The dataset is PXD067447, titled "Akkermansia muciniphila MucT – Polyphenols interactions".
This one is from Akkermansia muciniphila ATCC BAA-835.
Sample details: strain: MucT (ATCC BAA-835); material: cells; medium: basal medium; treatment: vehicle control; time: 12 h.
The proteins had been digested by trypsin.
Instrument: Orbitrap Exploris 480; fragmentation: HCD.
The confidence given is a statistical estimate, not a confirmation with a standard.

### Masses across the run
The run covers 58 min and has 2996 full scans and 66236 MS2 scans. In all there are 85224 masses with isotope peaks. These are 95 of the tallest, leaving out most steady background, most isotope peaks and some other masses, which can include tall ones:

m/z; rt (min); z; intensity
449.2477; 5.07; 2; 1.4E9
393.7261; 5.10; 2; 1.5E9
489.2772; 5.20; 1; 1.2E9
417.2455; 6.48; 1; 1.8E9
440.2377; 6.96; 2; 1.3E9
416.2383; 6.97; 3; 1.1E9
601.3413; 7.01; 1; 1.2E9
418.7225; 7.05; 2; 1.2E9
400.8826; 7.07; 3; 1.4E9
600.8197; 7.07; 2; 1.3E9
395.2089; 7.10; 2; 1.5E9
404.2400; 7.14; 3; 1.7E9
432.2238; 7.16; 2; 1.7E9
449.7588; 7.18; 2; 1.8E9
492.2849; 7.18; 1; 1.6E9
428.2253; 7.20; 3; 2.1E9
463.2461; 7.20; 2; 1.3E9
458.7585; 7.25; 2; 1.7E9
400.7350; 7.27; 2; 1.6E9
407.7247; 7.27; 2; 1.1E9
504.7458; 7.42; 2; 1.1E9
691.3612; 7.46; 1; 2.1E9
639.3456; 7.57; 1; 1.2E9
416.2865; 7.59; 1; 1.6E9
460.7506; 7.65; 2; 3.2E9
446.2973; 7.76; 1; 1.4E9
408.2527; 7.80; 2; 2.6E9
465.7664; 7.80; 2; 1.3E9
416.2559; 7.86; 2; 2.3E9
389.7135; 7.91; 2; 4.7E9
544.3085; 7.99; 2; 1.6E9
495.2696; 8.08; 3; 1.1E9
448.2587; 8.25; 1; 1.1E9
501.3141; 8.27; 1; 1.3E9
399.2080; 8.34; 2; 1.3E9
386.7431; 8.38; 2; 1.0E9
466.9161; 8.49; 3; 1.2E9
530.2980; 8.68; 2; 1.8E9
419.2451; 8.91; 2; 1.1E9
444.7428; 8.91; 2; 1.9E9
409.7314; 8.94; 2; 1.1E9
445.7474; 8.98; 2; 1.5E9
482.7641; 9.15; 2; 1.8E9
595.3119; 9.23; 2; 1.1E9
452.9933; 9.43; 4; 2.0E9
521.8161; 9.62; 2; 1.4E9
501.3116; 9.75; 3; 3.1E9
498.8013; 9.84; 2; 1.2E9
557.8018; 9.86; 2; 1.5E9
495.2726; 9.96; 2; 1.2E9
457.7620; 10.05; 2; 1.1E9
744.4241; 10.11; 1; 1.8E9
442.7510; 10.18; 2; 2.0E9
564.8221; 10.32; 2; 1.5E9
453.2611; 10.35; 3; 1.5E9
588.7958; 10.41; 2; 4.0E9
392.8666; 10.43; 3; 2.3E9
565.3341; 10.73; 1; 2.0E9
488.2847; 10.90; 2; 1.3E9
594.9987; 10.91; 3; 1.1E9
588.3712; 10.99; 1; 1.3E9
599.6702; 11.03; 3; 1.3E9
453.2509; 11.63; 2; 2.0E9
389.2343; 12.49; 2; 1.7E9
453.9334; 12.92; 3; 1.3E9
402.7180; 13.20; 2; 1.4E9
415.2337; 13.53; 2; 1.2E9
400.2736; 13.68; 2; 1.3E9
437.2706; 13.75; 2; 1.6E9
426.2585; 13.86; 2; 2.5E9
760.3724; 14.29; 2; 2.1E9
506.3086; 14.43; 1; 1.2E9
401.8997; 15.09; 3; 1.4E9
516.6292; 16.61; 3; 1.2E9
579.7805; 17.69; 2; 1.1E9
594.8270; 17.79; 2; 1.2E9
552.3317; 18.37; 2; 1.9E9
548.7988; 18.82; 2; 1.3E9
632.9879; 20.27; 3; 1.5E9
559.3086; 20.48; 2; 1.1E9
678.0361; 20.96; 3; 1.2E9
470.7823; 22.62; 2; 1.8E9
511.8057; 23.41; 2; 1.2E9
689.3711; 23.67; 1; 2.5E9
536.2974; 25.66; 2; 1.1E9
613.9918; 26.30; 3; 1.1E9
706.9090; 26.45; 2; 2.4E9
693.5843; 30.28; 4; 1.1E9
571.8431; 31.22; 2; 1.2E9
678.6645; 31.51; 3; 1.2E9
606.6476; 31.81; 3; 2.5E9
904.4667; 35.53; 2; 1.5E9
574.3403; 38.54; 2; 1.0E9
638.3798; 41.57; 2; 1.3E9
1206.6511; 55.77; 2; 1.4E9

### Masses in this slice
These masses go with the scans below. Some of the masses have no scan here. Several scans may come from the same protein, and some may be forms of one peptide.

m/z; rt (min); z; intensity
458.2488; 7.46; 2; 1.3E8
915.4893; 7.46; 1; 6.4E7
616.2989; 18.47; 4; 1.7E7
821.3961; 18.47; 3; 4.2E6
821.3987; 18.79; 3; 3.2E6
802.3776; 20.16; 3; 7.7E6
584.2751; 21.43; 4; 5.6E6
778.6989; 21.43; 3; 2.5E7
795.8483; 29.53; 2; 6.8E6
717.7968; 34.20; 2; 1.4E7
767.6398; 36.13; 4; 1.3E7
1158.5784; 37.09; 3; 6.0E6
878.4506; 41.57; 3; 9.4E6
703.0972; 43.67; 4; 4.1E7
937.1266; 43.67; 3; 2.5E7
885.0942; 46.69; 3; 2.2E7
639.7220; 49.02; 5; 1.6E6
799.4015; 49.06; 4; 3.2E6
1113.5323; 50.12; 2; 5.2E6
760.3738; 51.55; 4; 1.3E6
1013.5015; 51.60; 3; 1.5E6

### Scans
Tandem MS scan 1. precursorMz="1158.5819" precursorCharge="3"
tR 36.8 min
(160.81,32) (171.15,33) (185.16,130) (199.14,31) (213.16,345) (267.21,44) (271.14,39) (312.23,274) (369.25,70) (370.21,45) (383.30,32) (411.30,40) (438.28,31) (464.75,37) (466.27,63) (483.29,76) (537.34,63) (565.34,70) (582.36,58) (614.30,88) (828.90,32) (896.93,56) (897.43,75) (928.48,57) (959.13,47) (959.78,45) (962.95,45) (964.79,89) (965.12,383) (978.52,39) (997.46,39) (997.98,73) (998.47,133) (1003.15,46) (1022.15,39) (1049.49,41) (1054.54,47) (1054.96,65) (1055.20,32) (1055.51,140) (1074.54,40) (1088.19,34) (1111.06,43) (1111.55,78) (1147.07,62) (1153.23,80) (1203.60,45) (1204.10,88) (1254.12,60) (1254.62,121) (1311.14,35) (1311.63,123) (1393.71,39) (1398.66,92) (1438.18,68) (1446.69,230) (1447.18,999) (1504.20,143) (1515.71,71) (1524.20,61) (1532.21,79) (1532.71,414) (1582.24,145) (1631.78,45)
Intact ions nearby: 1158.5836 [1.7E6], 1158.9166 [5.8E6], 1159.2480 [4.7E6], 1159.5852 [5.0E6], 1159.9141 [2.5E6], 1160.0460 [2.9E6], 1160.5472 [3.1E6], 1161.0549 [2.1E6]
ID: no reliable match

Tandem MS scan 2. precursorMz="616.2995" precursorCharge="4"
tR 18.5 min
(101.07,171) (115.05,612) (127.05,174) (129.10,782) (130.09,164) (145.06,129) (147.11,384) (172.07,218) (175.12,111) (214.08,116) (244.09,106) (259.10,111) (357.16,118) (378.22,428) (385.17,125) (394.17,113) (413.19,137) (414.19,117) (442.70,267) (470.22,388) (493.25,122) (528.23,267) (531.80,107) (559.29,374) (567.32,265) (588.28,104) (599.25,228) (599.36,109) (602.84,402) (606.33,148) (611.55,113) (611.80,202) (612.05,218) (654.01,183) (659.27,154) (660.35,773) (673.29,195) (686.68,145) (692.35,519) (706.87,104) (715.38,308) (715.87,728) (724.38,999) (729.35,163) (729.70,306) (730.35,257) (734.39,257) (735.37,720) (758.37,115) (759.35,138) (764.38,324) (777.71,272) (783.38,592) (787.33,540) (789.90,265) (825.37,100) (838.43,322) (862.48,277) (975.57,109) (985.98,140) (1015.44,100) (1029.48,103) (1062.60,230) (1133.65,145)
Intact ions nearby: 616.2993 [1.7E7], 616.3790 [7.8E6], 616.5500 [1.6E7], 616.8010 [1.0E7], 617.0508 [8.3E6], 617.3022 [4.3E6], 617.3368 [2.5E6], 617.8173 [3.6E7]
ID: GGGSEDRQPMQDAASLKQLDCKK [almost certain, 99%]
Protein: Uncharacterized protein (Amuc_1129, B2UR70)
Identified fragments: 147.11: y1 | 378.22: y3 | 493.25: y4 | 606.33: y5 | 734.39: y6 | 862.48: y7 | 975.57: y8 | 1062.60: y9 | 531.80: y9^2+ | 567.32: y10^2+ | 602.84: y11^2+ | 660.35: y12^2+ | 724.38: y13^2+ | 789.90: y14^2+ | 838.43: y15^2+ | 559.29: y15^3+ | 654.01: y17^3+ | 692.35: y18^3+ | 735.37: y19^3+ | 764.38: y20^3+ | 783.38: y21^3+ | 115.05: b2 | 172.07: b3 | 259.10: b4 | 659.27: b7 | 787.33: b8 | 394.17: b8^2+ | 442.70: b9^2+ | 1015.44: b10 | 129.10: y1-18 | 130.09: y1-17 | 715.38: y13-18^2+ | 715.87: y13-17^2+ | 385.17: b8-18^2+ | 611.80: p-18^4+ | 612.05: p-17^4+ | 127.05: GS-18 internal | 145.06: GS internal | 244.09: QD internal | 357.16: QPM internal | 101.07: imm Q

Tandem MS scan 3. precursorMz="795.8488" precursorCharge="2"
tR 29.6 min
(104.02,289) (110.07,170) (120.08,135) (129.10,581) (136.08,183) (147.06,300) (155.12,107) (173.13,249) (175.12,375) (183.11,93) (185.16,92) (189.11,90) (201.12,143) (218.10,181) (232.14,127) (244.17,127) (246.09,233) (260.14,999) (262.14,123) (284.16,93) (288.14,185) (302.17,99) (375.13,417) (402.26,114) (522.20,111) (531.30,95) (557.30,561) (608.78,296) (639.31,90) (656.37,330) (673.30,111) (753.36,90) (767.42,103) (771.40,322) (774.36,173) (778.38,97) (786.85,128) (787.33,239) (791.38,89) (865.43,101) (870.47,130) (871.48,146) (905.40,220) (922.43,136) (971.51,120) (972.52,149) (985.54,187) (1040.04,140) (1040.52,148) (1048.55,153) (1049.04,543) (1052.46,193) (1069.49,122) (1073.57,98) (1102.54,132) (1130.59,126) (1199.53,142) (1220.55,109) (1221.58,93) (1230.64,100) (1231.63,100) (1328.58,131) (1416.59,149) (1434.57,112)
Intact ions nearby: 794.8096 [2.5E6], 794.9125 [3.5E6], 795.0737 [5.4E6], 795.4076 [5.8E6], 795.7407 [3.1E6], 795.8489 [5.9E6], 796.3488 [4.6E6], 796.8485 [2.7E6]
ID: C[+71.0371]AEFFMMEEARR [more likely than not, 70%]
Protein: Uncharacterized protein (Amuc_1129, B2UR70), if the peptide is right
Identified fragments: 175.12: y1 | 402.26: y3 | 531.30: y4 | 791.38: y6 | 922.43: y7 | 1069.49: y8 | 608.78: y9^2+ | 673.30: y10^2+ | 246.09: b2 | 375.13: b3 | 522.20: b4 | 1416.59: b11 | 774.36: y6-17 | 905.40: y7-17 | 1052.46: y8-17 | 1199.53: y9-17 | 1328.58: y10-17 | 147.06: a1 | 218.10: a2 | 786.85: p-18^2+ | 787.33: p-17^2+ | 120.08: imm F

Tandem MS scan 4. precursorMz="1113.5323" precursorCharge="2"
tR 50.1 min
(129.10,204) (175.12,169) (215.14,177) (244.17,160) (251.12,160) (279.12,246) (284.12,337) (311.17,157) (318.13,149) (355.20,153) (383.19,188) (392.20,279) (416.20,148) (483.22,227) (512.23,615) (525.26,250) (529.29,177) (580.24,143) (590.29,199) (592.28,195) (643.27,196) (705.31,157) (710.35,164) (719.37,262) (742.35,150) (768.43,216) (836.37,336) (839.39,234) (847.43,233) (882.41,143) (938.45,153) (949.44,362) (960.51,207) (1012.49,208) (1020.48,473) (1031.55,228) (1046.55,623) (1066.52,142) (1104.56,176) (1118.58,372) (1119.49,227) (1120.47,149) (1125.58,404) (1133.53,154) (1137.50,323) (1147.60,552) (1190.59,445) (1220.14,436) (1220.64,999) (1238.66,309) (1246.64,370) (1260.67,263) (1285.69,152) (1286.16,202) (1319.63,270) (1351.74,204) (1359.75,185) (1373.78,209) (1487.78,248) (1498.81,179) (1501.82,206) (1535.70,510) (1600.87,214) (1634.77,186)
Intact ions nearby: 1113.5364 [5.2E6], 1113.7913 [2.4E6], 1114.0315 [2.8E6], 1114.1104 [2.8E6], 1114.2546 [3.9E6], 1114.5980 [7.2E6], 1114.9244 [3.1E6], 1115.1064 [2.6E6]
ID: MFLAEVSEEGLALMDDQTAR [highly likely, 90%]
Protein: Uncharacterized protein (Amuc_1129, B2UR70)
Identified fragments: 175.12: y1 | 590.29: y5 | 705.31: y6 | 836.37: y7 | 949.44: y8 | 1020.48: y9 | 1190.59: y11 | 1319.63: y12 | 1535.70: y14 | 1634.77: y15 | 882.41: y16^2+ | 279.12: b2 | 392.20: b3 | 592.28: b5 | 251.12: a2
Probably mixed in: TLISDAQFLILDEPAAGLDPK (2+, m/z 1114.10): 215.14: b2 | 244.17: y2 | 768.43: y8 | 1012.49: y10 | 1125.58: y11 | 1238.66: y12 | 1351.74: y13 | 1498.81: y14

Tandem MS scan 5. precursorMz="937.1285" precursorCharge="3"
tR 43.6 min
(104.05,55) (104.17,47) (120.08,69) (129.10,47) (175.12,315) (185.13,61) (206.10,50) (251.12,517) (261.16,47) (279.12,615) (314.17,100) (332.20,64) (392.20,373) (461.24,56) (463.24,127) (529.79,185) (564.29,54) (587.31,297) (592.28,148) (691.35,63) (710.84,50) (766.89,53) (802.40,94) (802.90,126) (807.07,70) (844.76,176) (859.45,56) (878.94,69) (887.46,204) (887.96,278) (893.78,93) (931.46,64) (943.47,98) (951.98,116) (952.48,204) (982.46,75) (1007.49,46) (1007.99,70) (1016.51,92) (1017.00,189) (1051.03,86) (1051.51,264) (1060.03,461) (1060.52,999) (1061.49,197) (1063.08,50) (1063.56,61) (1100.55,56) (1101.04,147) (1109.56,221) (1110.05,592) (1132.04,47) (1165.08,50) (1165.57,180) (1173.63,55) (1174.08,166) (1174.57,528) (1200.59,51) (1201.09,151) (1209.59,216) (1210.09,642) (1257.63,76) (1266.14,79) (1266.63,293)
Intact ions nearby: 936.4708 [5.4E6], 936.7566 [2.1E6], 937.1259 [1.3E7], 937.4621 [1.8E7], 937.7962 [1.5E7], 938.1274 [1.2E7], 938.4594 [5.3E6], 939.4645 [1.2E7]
Compared with scan 4, this peptide measures about 583.31 Da heavier. The peaks in common include that scan's b2, b3, b5 and y1. Shifted by that mass, divided by the ion's charge: that scan's y16^2+ to 1174.08 (y21^2+ here).
ID: MFLAEVSEEGLALMDDQTAREAARR [almost certain, 99%]
Protein: Uncharacterized protein (Amuc_1129, B2UR70)
Identified fragments: 175.12: y1 | 529.79: y9^2+ | 587.31: y10^2+ | 766.89: y13^2+ | 802.40: y14^2+ | 887.46: y16^2+ | 951.98: y17^2+ | 1016.51: y18^2+ | 1060.03: y19^2+ | 1174.08: y21^2+ | 1209.59: y22^2+ | 1266.14: y23^2+ | 279.12: b2 | 392.20: b3 | 463.24: b4 | 592.28: b5 | 691.35: b6 | 878.94: y16-17^2+ | 943.47: y17-17^2+ | 1007.49: y18-18^2+ | 1007.99: y18-17^2+ | 1051.51: y19-17^2+ | 1100.55: y20-18^2+ | 1101.04: y20-17^2+ | 1165.08: y21-18^2+ | 1165.57: y21-17^2+ | 1200.59: y22-18^2+ | 1201.09: y22-17^2+ | 1257.63: y23-17^2+ | 251.12: a2 | 564.29: a5 | 185.13: LA internal | 261.16: FL internal | 314.17: LAE internal | 332.20: FLA internal | 461.24: FLAE internal | 104.05: imm M | 120.08: imm F | 802.90: y14^2+ isotope | 887.96: y16^2+ isotope | 952.48: y17^2+ isotope

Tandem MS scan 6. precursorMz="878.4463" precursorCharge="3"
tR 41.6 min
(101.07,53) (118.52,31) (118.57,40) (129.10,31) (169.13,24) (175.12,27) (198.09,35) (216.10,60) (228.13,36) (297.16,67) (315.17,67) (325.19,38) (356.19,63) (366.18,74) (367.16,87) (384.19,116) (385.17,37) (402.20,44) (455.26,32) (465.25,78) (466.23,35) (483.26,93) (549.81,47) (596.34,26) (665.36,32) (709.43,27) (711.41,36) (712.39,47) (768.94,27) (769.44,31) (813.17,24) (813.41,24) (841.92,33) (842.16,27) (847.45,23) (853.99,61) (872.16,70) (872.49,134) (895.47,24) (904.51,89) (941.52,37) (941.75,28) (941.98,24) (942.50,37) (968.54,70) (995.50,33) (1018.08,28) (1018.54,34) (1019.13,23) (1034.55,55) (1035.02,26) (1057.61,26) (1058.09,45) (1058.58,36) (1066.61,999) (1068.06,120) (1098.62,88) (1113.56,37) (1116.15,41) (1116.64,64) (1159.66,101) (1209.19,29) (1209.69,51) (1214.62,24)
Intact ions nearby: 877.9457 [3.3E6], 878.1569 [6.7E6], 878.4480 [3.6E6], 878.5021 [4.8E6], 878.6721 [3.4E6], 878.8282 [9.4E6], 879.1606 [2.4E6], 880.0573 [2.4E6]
ID: unassigned

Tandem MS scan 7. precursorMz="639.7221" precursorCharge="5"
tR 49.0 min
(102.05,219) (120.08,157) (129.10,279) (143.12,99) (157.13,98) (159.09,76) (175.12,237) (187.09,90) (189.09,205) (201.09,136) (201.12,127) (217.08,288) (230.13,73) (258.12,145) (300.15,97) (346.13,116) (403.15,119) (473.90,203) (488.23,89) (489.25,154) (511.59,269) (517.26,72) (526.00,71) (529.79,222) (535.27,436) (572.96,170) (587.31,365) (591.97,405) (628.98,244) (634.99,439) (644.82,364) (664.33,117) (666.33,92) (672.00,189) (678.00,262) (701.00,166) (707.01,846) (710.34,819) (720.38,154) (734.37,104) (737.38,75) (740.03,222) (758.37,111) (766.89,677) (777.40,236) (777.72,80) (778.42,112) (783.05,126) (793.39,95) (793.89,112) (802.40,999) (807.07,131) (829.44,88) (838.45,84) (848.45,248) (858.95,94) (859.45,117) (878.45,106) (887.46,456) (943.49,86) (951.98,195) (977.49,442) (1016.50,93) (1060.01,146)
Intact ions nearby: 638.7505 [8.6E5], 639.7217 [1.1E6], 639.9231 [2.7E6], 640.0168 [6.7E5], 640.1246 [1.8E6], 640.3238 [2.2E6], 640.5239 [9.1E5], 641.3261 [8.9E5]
Against scan 5, this peptide measures about 385.21 Da heavier. Recurring here: that scan's y9^2+, y10^2+, y13^2+, y14^2+, y16^2+, y17^2+, y18^2+ and y19^2+. Moved by the same mass: scan 5's b2 to 664.33 (b5 here), b4 to 848.45 (b7 here), b5 to 977.49 (b8 here).
ID: AWKMFLAEVSEEGLALMDDQTAREAARR [almost certain, 99%]
Protein: Uncharacterized protein (Amuc_1129, B2UR70)
Identified fragments: 175.12: y1 | 529.79: y9^2+ | 587.31: y10^2+ | 644.82: y11^2+ | 710.34: y12^2+ | 473.90: y12^3+ | 766.89: y13^2+ | 511.59: y13^3+ | 802.40: y14^2+ | 535.27: y14^3+ | 858.95: y15^2+ | 572.96: y15^3+ | 887.46: y16^2+ | 591.97: y16^3+ | 951.98: y17^2+ | 634.99: y17^3+ | 1016.50: y18^2+ | 678.00: y18^3+ | 1060.01: y19^2+ | 707.01: y19^3+ | 740.03: y20^3+ | 783.05: y21^3+ | 258.12: b2 | 517.26: b4 | 664.33: b5 | 848.45: b7 | 977.49: b8 | 489.25: b8^2+ | 758.37: y13-17^2+ | 793.39: y14-18^2+ | 793.89: y14-17^2+ | 878.45: y16-18^2+ | 230.13: a2 | 189.09: SE-28 internal | 201.09: AE internal | 217.08: SE internal | 300.15: AEV internal | 346.13: SEE internal | 403.15: SEEG internal | 102.05: imm E | 120.08: imm F | 159.09: imm W | 859.45: y15^2+ isotope

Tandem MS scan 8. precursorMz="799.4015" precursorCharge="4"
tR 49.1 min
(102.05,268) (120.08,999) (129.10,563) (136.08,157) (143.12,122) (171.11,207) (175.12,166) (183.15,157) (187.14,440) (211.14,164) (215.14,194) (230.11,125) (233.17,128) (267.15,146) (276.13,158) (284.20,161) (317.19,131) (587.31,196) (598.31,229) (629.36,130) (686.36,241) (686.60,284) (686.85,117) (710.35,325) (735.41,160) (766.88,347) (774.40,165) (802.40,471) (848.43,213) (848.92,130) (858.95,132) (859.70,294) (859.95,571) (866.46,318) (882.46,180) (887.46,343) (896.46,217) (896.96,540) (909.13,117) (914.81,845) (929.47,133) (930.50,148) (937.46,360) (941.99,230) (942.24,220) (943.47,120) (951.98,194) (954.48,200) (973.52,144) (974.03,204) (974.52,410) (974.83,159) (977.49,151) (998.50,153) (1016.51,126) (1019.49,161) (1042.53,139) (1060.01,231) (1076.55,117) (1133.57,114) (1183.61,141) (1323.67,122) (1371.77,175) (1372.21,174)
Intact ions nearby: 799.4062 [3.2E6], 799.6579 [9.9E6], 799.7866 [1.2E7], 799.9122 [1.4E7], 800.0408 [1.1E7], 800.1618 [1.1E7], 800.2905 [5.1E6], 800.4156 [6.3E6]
Same neutral mass as scan 7, at another charge and at about the same time. Shared peaks include that scan's y12^2+, y13^2+, y14^2+, y15^2+, y16^2+, y17^2+, y18^2+ and y19^2+.
ID: AWKMFLAEVSEEGLALMDDQTAREAARR [highly likely, 90%]
Protein: Uncharacterized protein (Amuc_1129, B2UR70)
Identified fragments: 175.12: y1 | 587.31: y10^2+ | 710.35: y12^2+ | 766.88: y13^2+ | 802.40: y14^2+ | 858.95: y15^2+ | 887.46: y16^2+ | 951.98: y17^2+ | 1016.51: y18^2+ | 1060.01: y19^2+ | 977.49: b8 | 1076.55: b9 | 943.47: y17-17^2+ | 102.05: imm E | 120.08: imm F

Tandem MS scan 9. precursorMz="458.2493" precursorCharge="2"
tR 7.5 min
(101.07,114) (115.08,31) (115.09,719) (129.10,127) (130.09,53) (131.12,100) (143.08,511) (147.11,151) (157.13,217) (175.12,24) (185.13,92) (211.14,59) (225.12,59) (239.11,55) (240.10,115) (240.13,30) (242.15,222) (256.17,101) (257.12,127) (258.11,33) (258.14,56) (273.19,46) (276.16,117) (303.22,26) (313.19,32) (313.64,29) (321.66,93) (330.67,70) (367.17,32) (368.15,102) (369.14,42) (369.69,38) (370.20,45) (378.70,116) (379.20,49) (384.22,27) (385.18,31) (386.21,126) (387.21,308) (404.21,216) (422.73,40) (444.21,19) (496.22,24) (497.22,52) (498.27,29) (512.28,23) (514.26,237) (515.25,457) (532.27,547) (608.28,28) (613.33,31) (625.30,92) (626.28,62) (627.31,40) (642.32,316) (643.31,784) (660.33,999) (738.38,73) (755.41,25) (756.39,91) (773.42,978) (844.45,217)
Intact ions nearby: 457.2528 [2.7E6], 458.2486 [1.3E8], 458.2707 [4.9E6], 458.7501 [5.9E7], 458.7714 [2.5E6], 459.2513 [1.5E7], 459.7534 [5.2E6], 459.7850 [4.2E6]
ID: AALQQQEK [almost certain, 99%]
Protein: Uncharacterized protein (Amuc_1129, B2UR70)
Identified fragments: 147.11: y1 | 276.16: y2 | 404.21: y3 | 532.27: y4 | 660.33: y5 | 330.67: y5^2+ | 773.42: y6 | 387.21: y6^2+ | 844.45: y7 | 422.73: y7^2+ | 143.08: b2 | 256.17: b3 | 384.22: b4 | 512.28: b5 | 129.10: y1-18 | 130.09: y1-17 | 258.14: y2-18 | 514.26: y4-18 | 515.25: y4-17 | 642.32: y5-18 | 643.31: y5-17 | 321.66: y5-18^2+ | 755.41: y6-18 | 756.39: y6-17 | 378.70: y6-17^2+ | 115.09: a2 | 157.13: AL-28 internal | 185.13: AL internal | 240.10: QE-18 internal | 242.15: LQ internal | 257.12: QQ internal | 258.11: QE internal | 313.19: ALQ internal | 498.27: LQQQ internal | 101.07: imm Q

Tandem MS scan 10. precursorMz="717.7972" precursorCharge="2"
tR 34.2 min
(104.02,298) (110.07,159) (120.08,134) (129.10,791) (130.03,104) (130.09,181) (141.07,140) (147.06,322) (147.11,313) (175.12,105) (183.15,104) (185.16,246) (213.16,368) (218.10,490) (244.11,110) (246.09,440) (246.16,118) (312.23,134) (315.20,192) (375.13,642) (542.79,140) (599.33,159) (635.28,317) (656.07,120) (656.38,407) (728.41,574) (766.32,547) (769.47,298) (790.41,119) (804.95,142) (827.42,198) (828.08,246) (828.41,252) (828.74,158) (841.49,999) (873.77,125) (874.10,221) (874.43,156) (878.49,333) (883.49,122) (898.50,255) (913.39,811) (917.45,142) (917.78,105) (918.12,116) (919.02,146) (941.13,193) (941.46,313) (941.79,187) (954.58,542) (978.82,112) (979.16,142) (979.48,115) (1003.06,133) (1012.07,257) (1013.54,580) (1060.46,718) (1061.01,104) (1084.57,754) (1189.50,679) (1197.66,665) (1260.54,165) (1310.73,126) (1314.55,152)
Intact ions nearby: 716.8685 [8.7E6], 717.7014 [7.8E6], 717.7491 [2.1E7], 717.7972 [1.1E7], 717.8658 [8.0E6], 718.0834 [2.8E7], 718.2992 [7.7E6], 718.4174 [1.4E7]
ID: C[+71.0371]AEFFMMEEAR [highly likely, 90%]
Protein: Uncharacterized protein (Amuc_1129, B2UR70)
Identified fragments: 175.12: y1 | 246.16: y2 | 635.28: y5 | 766.32: y6 | 913.39: y7 | 1060.46: y8 | 1189.50: y9 | 1260.54: y10 | 246.09: b2 | 375.13: b3 | 147.06: a1 | 218.10: a2 | 120.08: imm F

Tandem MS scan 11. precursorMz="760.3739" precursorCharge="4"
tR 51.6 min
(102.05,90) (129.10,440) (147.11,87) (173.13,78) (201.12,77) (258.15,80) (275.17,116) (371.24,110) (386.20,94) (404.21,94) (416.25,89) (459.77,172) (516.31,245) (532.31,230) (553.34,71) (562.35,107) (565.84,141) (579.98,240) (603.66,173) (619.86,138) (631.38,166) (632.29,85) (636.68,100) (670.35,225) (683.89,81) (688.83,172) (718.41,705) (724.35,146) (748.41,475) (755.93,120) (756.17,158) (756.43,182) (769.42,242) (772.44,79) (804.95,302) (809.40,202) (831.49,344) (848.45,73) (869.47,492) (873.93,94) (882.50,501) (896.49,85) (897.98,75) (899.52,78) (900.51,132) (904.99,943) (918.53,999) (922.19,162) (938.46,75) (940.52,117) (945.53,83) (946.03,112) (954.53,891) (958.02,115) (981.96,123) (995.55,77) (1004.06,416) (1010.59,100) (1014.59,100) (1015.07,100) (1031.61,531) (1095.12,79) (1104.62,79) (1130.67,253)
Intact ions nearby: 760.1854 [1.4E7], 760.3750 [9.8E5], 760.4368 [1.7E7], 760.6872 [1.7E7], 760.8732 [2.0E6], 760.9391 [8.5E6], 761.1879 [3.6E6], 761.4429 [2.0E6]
Against scan 7, the neutral mass is about 156.11 Da lighter. The peaks in common include that scan's b7. Shifted by that mass, divided by the ion's charge: scan 7's y12^2+ to 632.29 (y11^2+ here), y13^2+ to 688.83 (y12^2+ here), y14^2+ to 724.35 (y13^2+ here), y16^2+ to 809.40 (y15^2+ here), y17^2+ to 873.93 (y16^2+ here).
ID: AWKMFLAEVSEEGLALMDDQTAREAAR [highly likely, 90%]
Protein: Uncharacterized protein (Amuc_1129, B2UR70)
Identified fragments: 632.29: y11^2+ | 688.83: y12^2+ | 724.35: y13^2+ | 809.40: y15^2+ | 873.93: y16^2+ | 938.46: y17^2+ | 981.96: y18^2+ | 848.45: b7 | 102.05: imm E
Probably mixed in: ITRPSDVLKLDQEIEAVVLSISVKEQK (4+, m/z 760.19): 147.11: y1 | 275.17: y2 | 371.24: b3 | 404.21: y3 | 532.31: y4 | 631.38: y5 | 670.35: b6 | 718.41: y6 | 769.42: b7 | 831.49: y7 | 882.50: b8 | 918.53: y8 | 1010.59: b9 | 1031.61: y9 | 1130.67: y10

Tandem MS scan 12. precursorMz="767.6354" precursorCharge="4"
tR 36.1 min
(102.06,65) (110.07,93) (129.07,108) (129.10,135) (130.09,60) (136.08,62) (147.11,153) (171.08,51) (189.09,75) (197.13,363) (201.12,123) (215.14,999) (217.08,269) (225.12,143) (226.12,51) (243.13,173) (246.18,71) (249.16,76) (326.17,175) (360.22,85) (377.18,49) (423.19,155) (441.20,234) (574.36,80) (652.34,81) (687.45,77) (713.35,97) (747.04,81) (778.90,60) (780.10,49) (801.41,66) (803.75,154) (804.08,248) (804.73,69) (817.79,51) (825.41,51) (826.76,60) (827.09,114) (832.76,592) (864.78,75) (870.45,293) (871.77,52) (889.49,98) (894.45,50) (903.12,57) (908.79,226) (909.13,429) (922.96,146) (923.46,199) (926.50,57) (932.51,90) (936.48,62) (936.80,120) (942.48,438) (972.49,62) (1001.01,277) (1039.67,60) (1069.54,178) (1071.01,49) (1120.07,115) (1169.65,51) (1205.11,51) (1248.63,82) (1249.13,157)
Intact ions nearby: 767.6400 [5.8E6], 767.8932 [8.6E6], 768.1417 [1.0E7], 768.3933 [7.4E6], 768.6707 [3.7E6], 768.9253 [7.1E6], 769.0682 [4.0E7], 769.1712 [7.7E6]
ID: no reliable match

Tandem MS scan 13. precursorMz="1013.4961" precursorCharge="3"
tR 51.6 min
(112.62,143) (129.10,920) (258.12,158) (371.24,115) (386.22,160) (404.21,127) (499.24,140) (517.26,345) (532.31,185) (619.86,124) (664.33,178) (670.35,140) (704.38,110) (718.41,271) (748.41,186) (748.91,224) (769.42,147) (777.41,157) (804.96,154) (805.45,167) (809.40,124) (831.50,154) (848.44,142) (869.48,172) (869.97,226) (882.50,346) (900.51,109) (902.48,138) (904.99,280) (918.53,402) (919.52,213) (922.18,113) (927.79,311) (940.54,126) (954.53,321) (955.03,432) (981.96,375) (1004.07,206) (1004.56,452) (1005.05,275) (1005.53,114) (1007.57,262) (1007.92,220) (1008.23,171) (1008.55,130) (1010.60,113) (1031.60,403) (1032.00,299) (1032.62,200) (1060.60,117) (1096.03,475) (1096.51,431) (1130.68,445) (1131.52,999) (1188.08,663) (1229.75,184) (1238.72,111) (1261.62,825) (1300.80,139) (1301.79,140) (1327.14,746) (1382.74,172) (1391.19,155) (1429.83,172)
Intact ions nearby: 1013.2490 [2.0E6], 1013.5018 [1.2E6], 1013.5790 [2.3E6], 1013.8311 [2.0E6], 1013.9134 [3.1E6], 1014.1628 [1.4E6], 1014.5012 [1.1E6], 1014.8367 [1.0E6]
Same neutral mass as scan 11, in a different charge state and at about the same time. The peaks in common include that scan's b7, y15^2+ and y18^2+.
ID: AWKMFLAEVSEEGLALMDDQTAREAAR [highly likely, 90%]
Protein: Uncharacterized protein (Amuc_1129, B2UR70)
Identified fragments: 902.48: y8 | 809.40: y15^2+ | 981.96: y18^2+ | 1096.03: y20^2+ | 1131.52: y21^2+ | 1188.08: y22^2+ | 1261.62: y23^2+ | 1327.14: y24^2+ | 1391.19: y25^2+ | 927.79: y25^3+ | 258.12: b2 | 386.22: b3 | 517.26: b4 | 664.33: b5 | 777.41: b6 | 848.44: b7 | 499.24: b4-18
Probably mixed in: ITRPSDVLKLDQEIEAVVLSISVKEQK (3+, m/z 1013.25): 371.24: b3 | 404.21: y3 | 532.31: y4 | 670.35: b6 | 718.41: y6 | 769.42: b7 | 831.50: y7 | 882.50: b8 | 918.53: y8 | 1010.60: b9 | 1130.68: y10 | 1229.75: y11 | 1238.72: b11 | 1429.83: y13

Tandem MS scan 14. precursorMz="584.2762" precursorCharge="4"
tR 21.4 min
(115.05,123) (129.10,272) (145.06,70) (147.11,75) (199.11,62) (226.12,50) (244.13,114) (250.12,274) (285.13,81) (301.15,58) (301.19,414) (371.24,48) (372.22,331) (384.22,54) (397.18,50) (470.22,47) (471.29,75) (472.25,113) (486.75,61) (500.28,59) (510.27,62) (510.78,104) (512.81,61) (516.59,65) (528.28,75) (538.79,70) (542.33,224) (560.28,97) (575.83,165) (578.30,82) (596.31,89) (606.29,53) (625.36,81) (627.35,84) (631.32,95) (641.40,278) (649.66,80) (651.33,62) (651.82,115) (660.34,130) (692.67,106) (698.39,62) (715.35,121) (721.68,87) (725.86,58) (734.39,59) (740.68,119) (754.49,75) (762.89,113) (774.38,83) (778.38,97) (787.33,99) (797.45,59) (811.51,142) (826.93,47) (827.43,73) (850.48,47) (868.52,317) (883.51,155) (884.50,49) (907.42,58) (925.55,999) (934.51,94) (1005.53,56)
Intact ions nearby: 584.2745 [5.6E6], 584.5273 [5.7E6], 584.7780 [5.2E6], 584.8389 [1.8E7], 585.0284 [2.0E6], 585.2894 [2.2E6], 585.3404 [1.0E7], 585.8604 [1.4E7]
Compared with scan 2, this peptide measures about 128.09 Da lighter. Shared peaks include scan 2's b2, b8 and y1. Shifted by that mass, divided by the ion's charge: that scan's y3 to 250.12 (y2 here), y6 to 606.29 (y5 here), y7 to 734.39 (y6 here), y9 to 934.51 (y8 here), y11^2+ to 538.79 (y10^2+ here).
ID: GGGSEDRQPMQDAASLKQLDCK [almost certain, 99%]
Protein: Uncharacterized protein (Amuc_1129, B2UR70)
Identified fragments: 147.11: y1 | 250.12: y2 | 606.29: y5 | 734.39: y6 | 934.51: y8 | 1005.53: y9 | 538.79: y10^2+ | 596.31: y11^2+ | 660.34: y12^2+ | 725.86: y13^2+ | 774.38: y14^2+ | 516.59: y14^3+ | 649.66: y17^3+ | 692.67: y18^3+ | 721.68: y19^3+ | 740.68: y20^3+ | 115.05: b2 | 787.33: b8 | 129.10: y1-18 | 651.33: y12-18^2+ | 651.82: y12-17^2+
Probably mixed in: SGVGGGLVAVAPGK (2+, m/z 584.84): 145.06: b2 | 244.13: b3 | 301.15: b4 | 301.19: y3 | 372.22: y4 | 471.29: y5 | 528.28: b7 | 542.33: y6 | 627.35: b8 | 641.40: y7 | 698.39: b9 | 797.45: b10 | 811.51: y9 | 868.52: y10 | 925.55: y11

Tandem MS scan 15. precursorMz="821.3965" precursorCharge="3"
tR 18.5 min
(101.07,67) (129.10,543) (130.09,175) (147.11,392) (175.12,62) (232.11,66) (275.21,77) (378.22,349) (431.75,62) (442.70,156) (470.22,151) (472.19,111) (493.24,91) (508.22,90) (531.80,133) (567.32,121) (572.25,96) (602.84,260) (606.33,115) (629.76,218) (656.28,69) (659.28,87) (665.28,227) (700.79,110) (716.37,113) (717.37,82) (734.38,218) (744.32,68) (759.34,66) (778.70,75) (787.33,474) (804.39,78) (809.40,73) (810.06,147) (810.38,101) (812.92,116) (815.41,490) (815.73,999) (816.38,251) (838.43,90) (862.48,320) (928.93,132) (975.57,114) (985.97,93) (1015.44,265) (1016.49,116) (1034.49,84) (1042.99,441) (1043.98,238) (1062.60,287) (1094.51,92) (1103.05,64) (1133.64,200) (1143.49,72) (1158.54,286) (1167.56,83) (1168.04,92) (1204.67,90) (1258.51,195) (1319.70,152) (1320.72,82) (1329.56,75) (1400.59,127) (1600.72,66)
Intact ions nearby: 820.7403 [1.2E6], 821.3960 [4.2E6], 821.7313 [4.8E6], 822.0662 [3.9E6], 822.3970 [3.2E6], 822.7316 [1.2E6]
The same neutral mass as scan 2, in a different charge state and at about the same time. The peaks in common include that scan's y6, y7, y8, y9, y9^2+, y10^2+, y11^2+ and y15^2+.
ID: GGGSEDRQPMQDAASLKQLDCKK [almost certain, 99%]
Protein: Uncharacterized protein (Amuc_1129, B2UR70)
Identified fragments: 147.11: y1 | 275.21: y2 | 378.22: y3 | 493.24: y4 | 606.33: y5 | 734.38: y6 | 862.48: y7 | 431.75: y7^2+ | 975.57: y8 | 1062.60: y9 | 531.80: y9^2+ | 1133.64: y10 | 567.32: y10^2+ | 1204.67: y11 | 602.84: y11^2+ | 1319.70: y12 | 838.43: y15^2+ | 659.28: b7 | 787.33: b8 | 442.70: b9^2+ | 1015.44: b10 | 508.22: b10^2+ | 1143.49: b11 | 572.25: b11^2+ | 1258.51: b12 | 629.76: b12^2+ | 1329.56: b13 | 665.28: b13^2+ | 1400.59: b14 | 700.79: b14^2+ | 744.32: b15^2+ | 1600.72: b16 | 928.93: b18^2+ | 1042.99: b20^2+ | 1094.51: b21^2+ | 1158.54: b22^2+ | 129.10: y1-18 | 130.09: y1-17 | 716.37: y6-18 | 717.37: y6-17 | 656.28: b13-18^2+ | 1034.49: b20-17^2+ | 759.34: a8 | 815.41: p-18^3+ | 815.73: p-17^3+ | 232.11: CK internal | 472.19: PMQD internal | 101.07: imm Q

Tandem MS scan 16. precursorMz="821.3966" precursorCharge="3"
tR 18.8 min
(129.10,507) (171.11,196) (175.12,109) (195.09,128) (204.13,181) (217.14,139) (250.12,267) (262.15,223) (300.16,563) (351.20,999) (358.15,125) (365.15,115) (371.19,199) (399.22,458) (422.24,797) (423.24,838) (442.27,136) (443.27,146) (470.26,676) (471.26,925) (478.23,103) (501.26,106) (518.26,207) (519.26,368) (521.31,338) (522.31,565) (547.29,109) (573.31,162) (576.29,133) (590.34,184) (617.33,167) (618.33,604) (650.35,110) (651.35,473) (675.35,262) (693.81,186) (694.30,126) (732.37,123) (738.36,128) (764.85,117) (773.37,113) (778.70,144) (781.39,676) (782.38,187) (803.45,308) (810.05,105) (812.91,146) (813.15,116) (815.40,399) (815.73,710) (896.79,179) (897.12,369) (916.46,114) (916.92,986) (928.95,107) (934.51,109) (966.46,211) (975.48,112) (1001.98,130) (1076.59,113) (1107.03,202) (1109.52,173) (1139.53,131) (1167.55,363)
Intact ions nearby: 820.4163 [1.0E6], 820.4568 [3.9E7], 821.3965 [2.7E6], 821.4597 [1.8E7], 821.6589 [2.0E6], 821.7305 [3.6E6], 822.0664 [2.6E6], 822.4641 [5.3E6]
ID: KGGGSEDRQPMQDAASLKQLDCK [highly likely, 90%]
Protein: Uncharacterized protein (Amuc_1129, B2UR70)
Identified fragments: 250.12: y2 | 365.15: y3 | 478.23: y4 | 934.51: y8 | 1076.59: y10 | 916.46: y16^2+ | 1167.55: y22^2+ | 778.70: y22^3+ | 693.81: b13^2+ | 764.85: b15^2+ | 928.95: b18^2+ | 1107.03: b21^2+ | 129.10: y1-18 | 815.40: p-18^3+ | 815.73: p-17^3+

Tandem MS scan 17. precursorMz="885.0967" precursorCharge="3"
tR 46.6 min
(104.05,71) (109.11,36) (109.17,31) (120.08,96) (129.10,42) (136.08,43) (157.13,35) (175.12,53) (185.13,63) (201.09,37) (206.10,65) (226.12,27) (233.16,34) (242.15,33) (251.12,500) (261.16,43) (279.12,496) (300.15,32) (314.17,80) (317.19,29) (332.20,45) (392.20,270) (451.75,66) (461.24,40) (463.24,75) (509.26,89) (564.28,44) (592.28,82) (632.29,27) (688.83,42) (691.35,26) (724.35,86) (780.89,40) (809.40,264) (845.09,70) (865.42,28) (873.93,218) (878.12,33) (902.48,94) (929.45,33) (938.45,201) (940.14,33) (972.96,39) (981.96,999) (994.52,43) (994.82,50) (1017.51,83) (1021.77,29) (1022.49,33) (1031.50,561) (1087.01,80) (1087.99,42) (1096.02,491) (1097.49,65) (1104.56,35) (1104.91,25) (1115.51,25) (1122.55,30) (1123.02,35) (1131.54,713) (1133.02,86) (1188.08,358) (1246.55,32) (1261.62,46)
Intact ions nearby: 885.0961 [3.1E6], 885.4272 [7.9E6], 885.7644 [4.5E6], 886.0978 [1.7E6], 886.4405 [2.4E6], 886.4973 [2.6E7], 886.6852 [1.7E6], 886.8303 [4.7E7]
Compared with scan 5, this peptide measures about 156.10 Da lighter. Recurring here: that scan's b2, b3, b4, b5, b6 and y1. Moved by the same mass, divided by the ion's charge: scan 5's y9^2+ to 451.75 (y8^2+ here), y10^2+ to 509.26 (y9^2+ here), y13^2+ to 688.83 (y12^2+ here), y14^2+ to 724.35 (y13^2+ here), y16^2+ to 809.40 (y15^2+ here).
ID: MFLAEVSEEGLALMDDQTAREAAR [almost certain, 99%]
Protein: Uncharacterized protein (Amuc_1129, B2UR70)
Identified fragments: 175.12: y1 | 317.19: y3 | 902.48: y8 | 451.75: y8^2+ | 1017.51: y9 | 509.26: y9^2+ | 632.29: y11^2+ | 688.83: y12^2+ | 724.35: y13^2+ | 780.89: y14^2+ | 809.40: y15^2+ | 873.93: y16^2+ | 938.45: y17^2+ | 981.96: y18^2+ | 1031.50: y19^2+ | 1096.02: y20^2+ | 1131.54: y21^2+ | 1188.08: y22^2+ | 1261.62: y23^2+ | 279.12: b2 | 392.20: b3 | 463.24: b4 | 592.28: b5 | 691.35: b6 | 1115.51: y10-17 | 1246.55: y11-17 | 929.45: y17-18^2+ | 972.96: y18-18^2+ | 1022.49: y19-18^2+ | 1087.01: y20-18^2+ | 1123.02: y21-17^2+ | 251.12: a2 | 564.28: a5 | 157.13: LA-28 internal | 185.13: LA internal | 201.09: AE internal | 233.16: FL-28 internal | 242.15: GLA internal | 261.16: FL internal | 300.15: AEV internal | 314.17: LAE internal | 332.20: FLA internal | 461.24: FLAE internal | 104.05: imm M | 120.08: imm F

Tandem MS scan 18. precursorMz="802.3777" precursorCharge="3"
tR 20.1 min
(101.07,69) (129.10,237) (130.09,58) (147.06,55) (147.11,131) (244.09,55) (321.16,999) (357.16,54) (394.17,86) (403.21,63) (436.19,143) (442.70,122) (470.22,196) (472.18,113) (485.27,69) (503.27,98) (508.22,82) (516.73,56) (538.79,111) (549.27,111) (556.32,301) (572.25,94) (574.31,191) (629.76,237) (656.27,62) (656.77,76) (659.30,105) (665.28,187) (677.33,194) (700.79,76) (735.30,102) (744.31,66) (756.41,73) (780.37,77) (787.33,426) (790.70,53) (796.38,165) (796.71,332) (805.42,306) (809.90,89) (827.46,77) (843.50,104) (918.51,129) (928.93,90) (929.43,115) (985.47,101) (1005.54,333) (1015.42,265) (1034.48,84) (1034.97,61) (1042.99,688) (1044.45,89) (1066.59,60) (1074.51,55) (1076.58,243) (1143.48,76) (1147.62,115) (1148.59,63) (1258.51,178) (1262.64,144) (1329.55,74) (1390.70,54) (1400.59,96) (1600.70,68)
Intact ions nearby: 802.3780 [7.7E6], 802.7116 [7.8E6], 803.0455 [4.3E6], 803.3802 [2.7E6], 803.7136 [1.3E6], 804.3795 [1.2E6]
Relative to scan 14, the neutral mass is about 71.04 Da heavier. Shared peaks include that scan's b8 and y1. Shifted by that mass: that scan's y2 to 321.16, y5 to 677.33, y6 to 805.42, y8 to 1005.54, y9 to 1076.58.
ID: GGGSEDRQPMQDAASLKQLDC[+71.0371]K [highly likely, 90%]
Protein: Uncharacterized protein (Amuc_1129, B2UR70)
Identified fragments: 147.11: y1 | 321.16: y2 | 436.19: y3 | 549.27: y4 | 677.33: y5 | 805.42: y6 | 403.21: y6^2+ | 918.51: y7 | 1005.54: y8 | 503.27: y8^2+ | 1076.58: y9 | 538.79: y9^2+ | 1147.62: y10 | 574.31: y10^2+ | 1262.64: y11 | 1390.70: y12 | 809.90: y14^2+ | 787.33: b8 | 394.17: b8^2+ | 442.70: b9^2+ | 1015.42: b10 | 508.22: b10^2+ | 1143.48: b11 | 572.25: b11^2+ | 1258.51: b12 | 629.76: b12^2+ | 1329.55: b13 | 665.28: b13^2+ | 1400.59: b14 | 700.79: b14^2+ | 744.31: b15^2+ | 1600.70: b16 | 928.93: b18^2+ | 985.47: b19^2+ | 1042.99: b20^2+ | 129.10: y1-18 | 130.09: y1-17 | 656.27: b13-18^2+ | 735.30: b15-18^2+ | 1034.48: b20-17^2+ | 796.71: p-17^3+ | 244.09: QD internal | 357.16: QPM internal | 472.18: PMQD internal | 485.27: KQLD internal | 101.07: imm Q | 656.77: b13-18^2+ isotope | 929.43: b18^2+ isotope

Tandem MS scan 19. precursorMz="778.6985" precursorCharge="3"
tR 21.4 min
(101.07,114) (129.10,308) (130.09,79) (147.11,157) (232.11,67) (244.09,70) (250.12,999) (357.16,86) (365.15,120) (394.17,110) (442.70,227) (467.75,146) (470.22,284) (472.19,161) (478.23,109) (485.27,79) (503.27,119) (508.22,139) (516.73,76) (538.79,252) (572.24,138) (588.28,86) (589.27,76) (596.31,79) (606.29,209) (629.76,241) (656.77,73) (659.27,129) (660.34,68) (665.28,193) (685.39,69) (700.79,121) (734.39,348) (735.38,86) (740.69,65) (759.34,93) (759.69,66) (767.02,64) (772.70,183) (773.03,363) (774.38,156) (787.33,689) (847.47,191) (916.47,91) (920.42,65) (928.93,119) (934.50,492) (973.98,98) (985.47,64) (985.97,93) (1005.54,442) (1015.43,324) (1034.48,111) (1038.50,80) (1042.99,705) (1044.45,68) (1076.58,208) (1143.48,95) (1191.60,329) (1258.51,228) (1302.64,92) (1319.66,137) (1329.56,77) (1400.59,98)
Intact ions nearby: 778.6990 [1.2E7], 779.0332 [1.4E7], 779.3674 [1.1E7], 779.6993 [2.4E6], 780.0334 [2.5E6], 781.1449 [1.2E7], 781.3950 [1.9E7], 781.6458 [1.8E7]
Same neutral mass as scan 14, at another charge and at about the same time. The peaks in common include that scan's y5, y6, y8, y9, y10^2+, y11^2+, y14^2+ and y20^3+.
ID: GGGSEDRQPMQDAASLKQLDCK [almost certain, 99%]
Protein: Uncharacterized protein (Amuc_1129, B2UR70)
Identified fragments: 147.11: y1 | 250.12: y2 | 365.15: y3 | 478.23: y4 | 606.29: y5 | 734.39: y6 | 847.47: y7 | 934.50: y8 | 467.75: y8^2+ | 1005.54: y9 | 503.27: y9^2+ | 1076.58: y10 | 538.79: y10^2+ | 1191.60: y11 | 596.31: y11^2+ | 1319.66: y12 | 774.38: y14^2+ | 973.98: y17^2+ | 1038.50: y18^2+ | 740.69: y20^3+ | 759.69: y21^3+ | 659.27: b7 | 787.33: b8 | 394.17: b8^2+ | 442.70: b9^2+ | 1015.43: b10 | 508.22: b10^2+ | 1143.48: b11 | 572.24: b11^2+ | 1258.51: b12 | 629.76: b12^2+ | 1329.56: b13 | 665.28: b13^2+ | 1400.59: b14 | 700.79: b14^2+ | 928.93: b18^2+ | 985.47: b19^2+ | 1042.99: b20^2+ | 129.10: y1-18 | 130.09: y1-17 | 232.11: y2-18 | 588.28: y5-18 | 589.27: y5-17 | 1302.64: y12-17 | 656.77: b13-17^2+ | 920.42: b18-17^2+ | 1034.48: b20-17^2+ | 759.34: a8 | 772.70: p-18^3+ | 773.03: p-17^3+ | 244.09: QD internal | 357.16: QPM internal | 472.19: PMQD internal | 485.27: KQLD internal | 101.07: imm Q | 985.97: b19^2+ isotope

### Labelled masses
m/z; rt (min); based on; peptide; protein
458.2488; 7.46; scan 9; AALQQQEK; Uncharacterized protein (B2UR70)
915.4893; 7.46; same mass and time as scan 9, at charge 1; AALQQQEK; Uncharacterized protein (B2UR70)
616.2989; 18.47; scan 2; GGGSEDRQPMQDAASLKQLDCKK; Uncharacterized protein (B2UR70)
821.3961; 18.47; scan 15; GGGSEDRQPMQDAASLKQLDCKK; Uncharacterized protein (B2UR70)
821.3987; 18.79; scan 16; KGGGSEDRQPMQDAASLKQLDCK; Uncharacterized protein (B2UR70)
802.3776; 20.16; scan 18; GGGSEDRQPMQDAASLKQLDC[+71.0371]K; Uncharacterized protein (B2UR70)
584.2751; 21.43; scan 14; GGGSEDRQPMQDAASLKQLDCK; Uncharacterized protein (B2UR70)
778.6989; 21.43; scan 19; GGGSEDRQPMQDAASLKQLDCK; Uncharacterized protein (B2UR70)
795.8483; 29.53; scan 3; C[+71.0371]AEFFMMEEARR (uncertain); Uncharacterized protein (B2UR70), if the peptide is right
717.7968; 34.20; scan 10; C[+71.0371]AEFFMMEEAR; Uncharacterized protein (B2UR70)
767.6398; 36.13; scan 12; unlabelled; -
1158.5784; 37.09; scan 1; unlabelled; -
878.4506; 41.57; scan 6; unlabelled; -
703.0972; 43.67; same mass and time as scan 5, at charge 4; MFLAEVSEEGLALMDDQTAREAARR; Uncharacterized protein (B2UR70)
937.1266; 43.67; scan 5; MFLAEVSEEGLALMDDQTAREAARR; Uncharacterized protein (B2UR70)
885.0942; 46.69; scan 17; MFLAEVSEEGLALMDDQTAREAAR; Uncharacterized protein (B2UR70)
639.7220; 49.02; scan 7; AWKMFLAEVSEEGLALMDDQTAREAARR; Uncharacterized protein (B2UR70)
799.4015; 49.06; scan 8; AWKMFLAEVSEEGLALMDDQTAREAARR; Uncharacterized protein (B2UR70)
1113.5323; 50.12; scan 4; MFLAEVSEEGLALMDDQTAR; Uncharacterized protein (B2UR70)
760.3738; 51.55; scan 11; AWKMFLAEVSEEGLALMDDQTAREAAR; Uncharacterized protein (B2UR70)
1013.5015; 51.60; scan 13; AWKMFLAEVSEEGLALMDDQTAREAAR; Uncharacterized protein (B2UR70)

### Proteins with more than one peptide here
- Scans 2, 4, 5, 7, 8, 9, 10, 11, 13, 14, 15, 16, 17, 18 and 19: 10 peptides of Uncharacterized protein (Amuc_1129, B2UR70). These scans cover residues 173-196, 201-228, 232-242 and 249-256 of its 273 residues. Scan 3 may belong here too.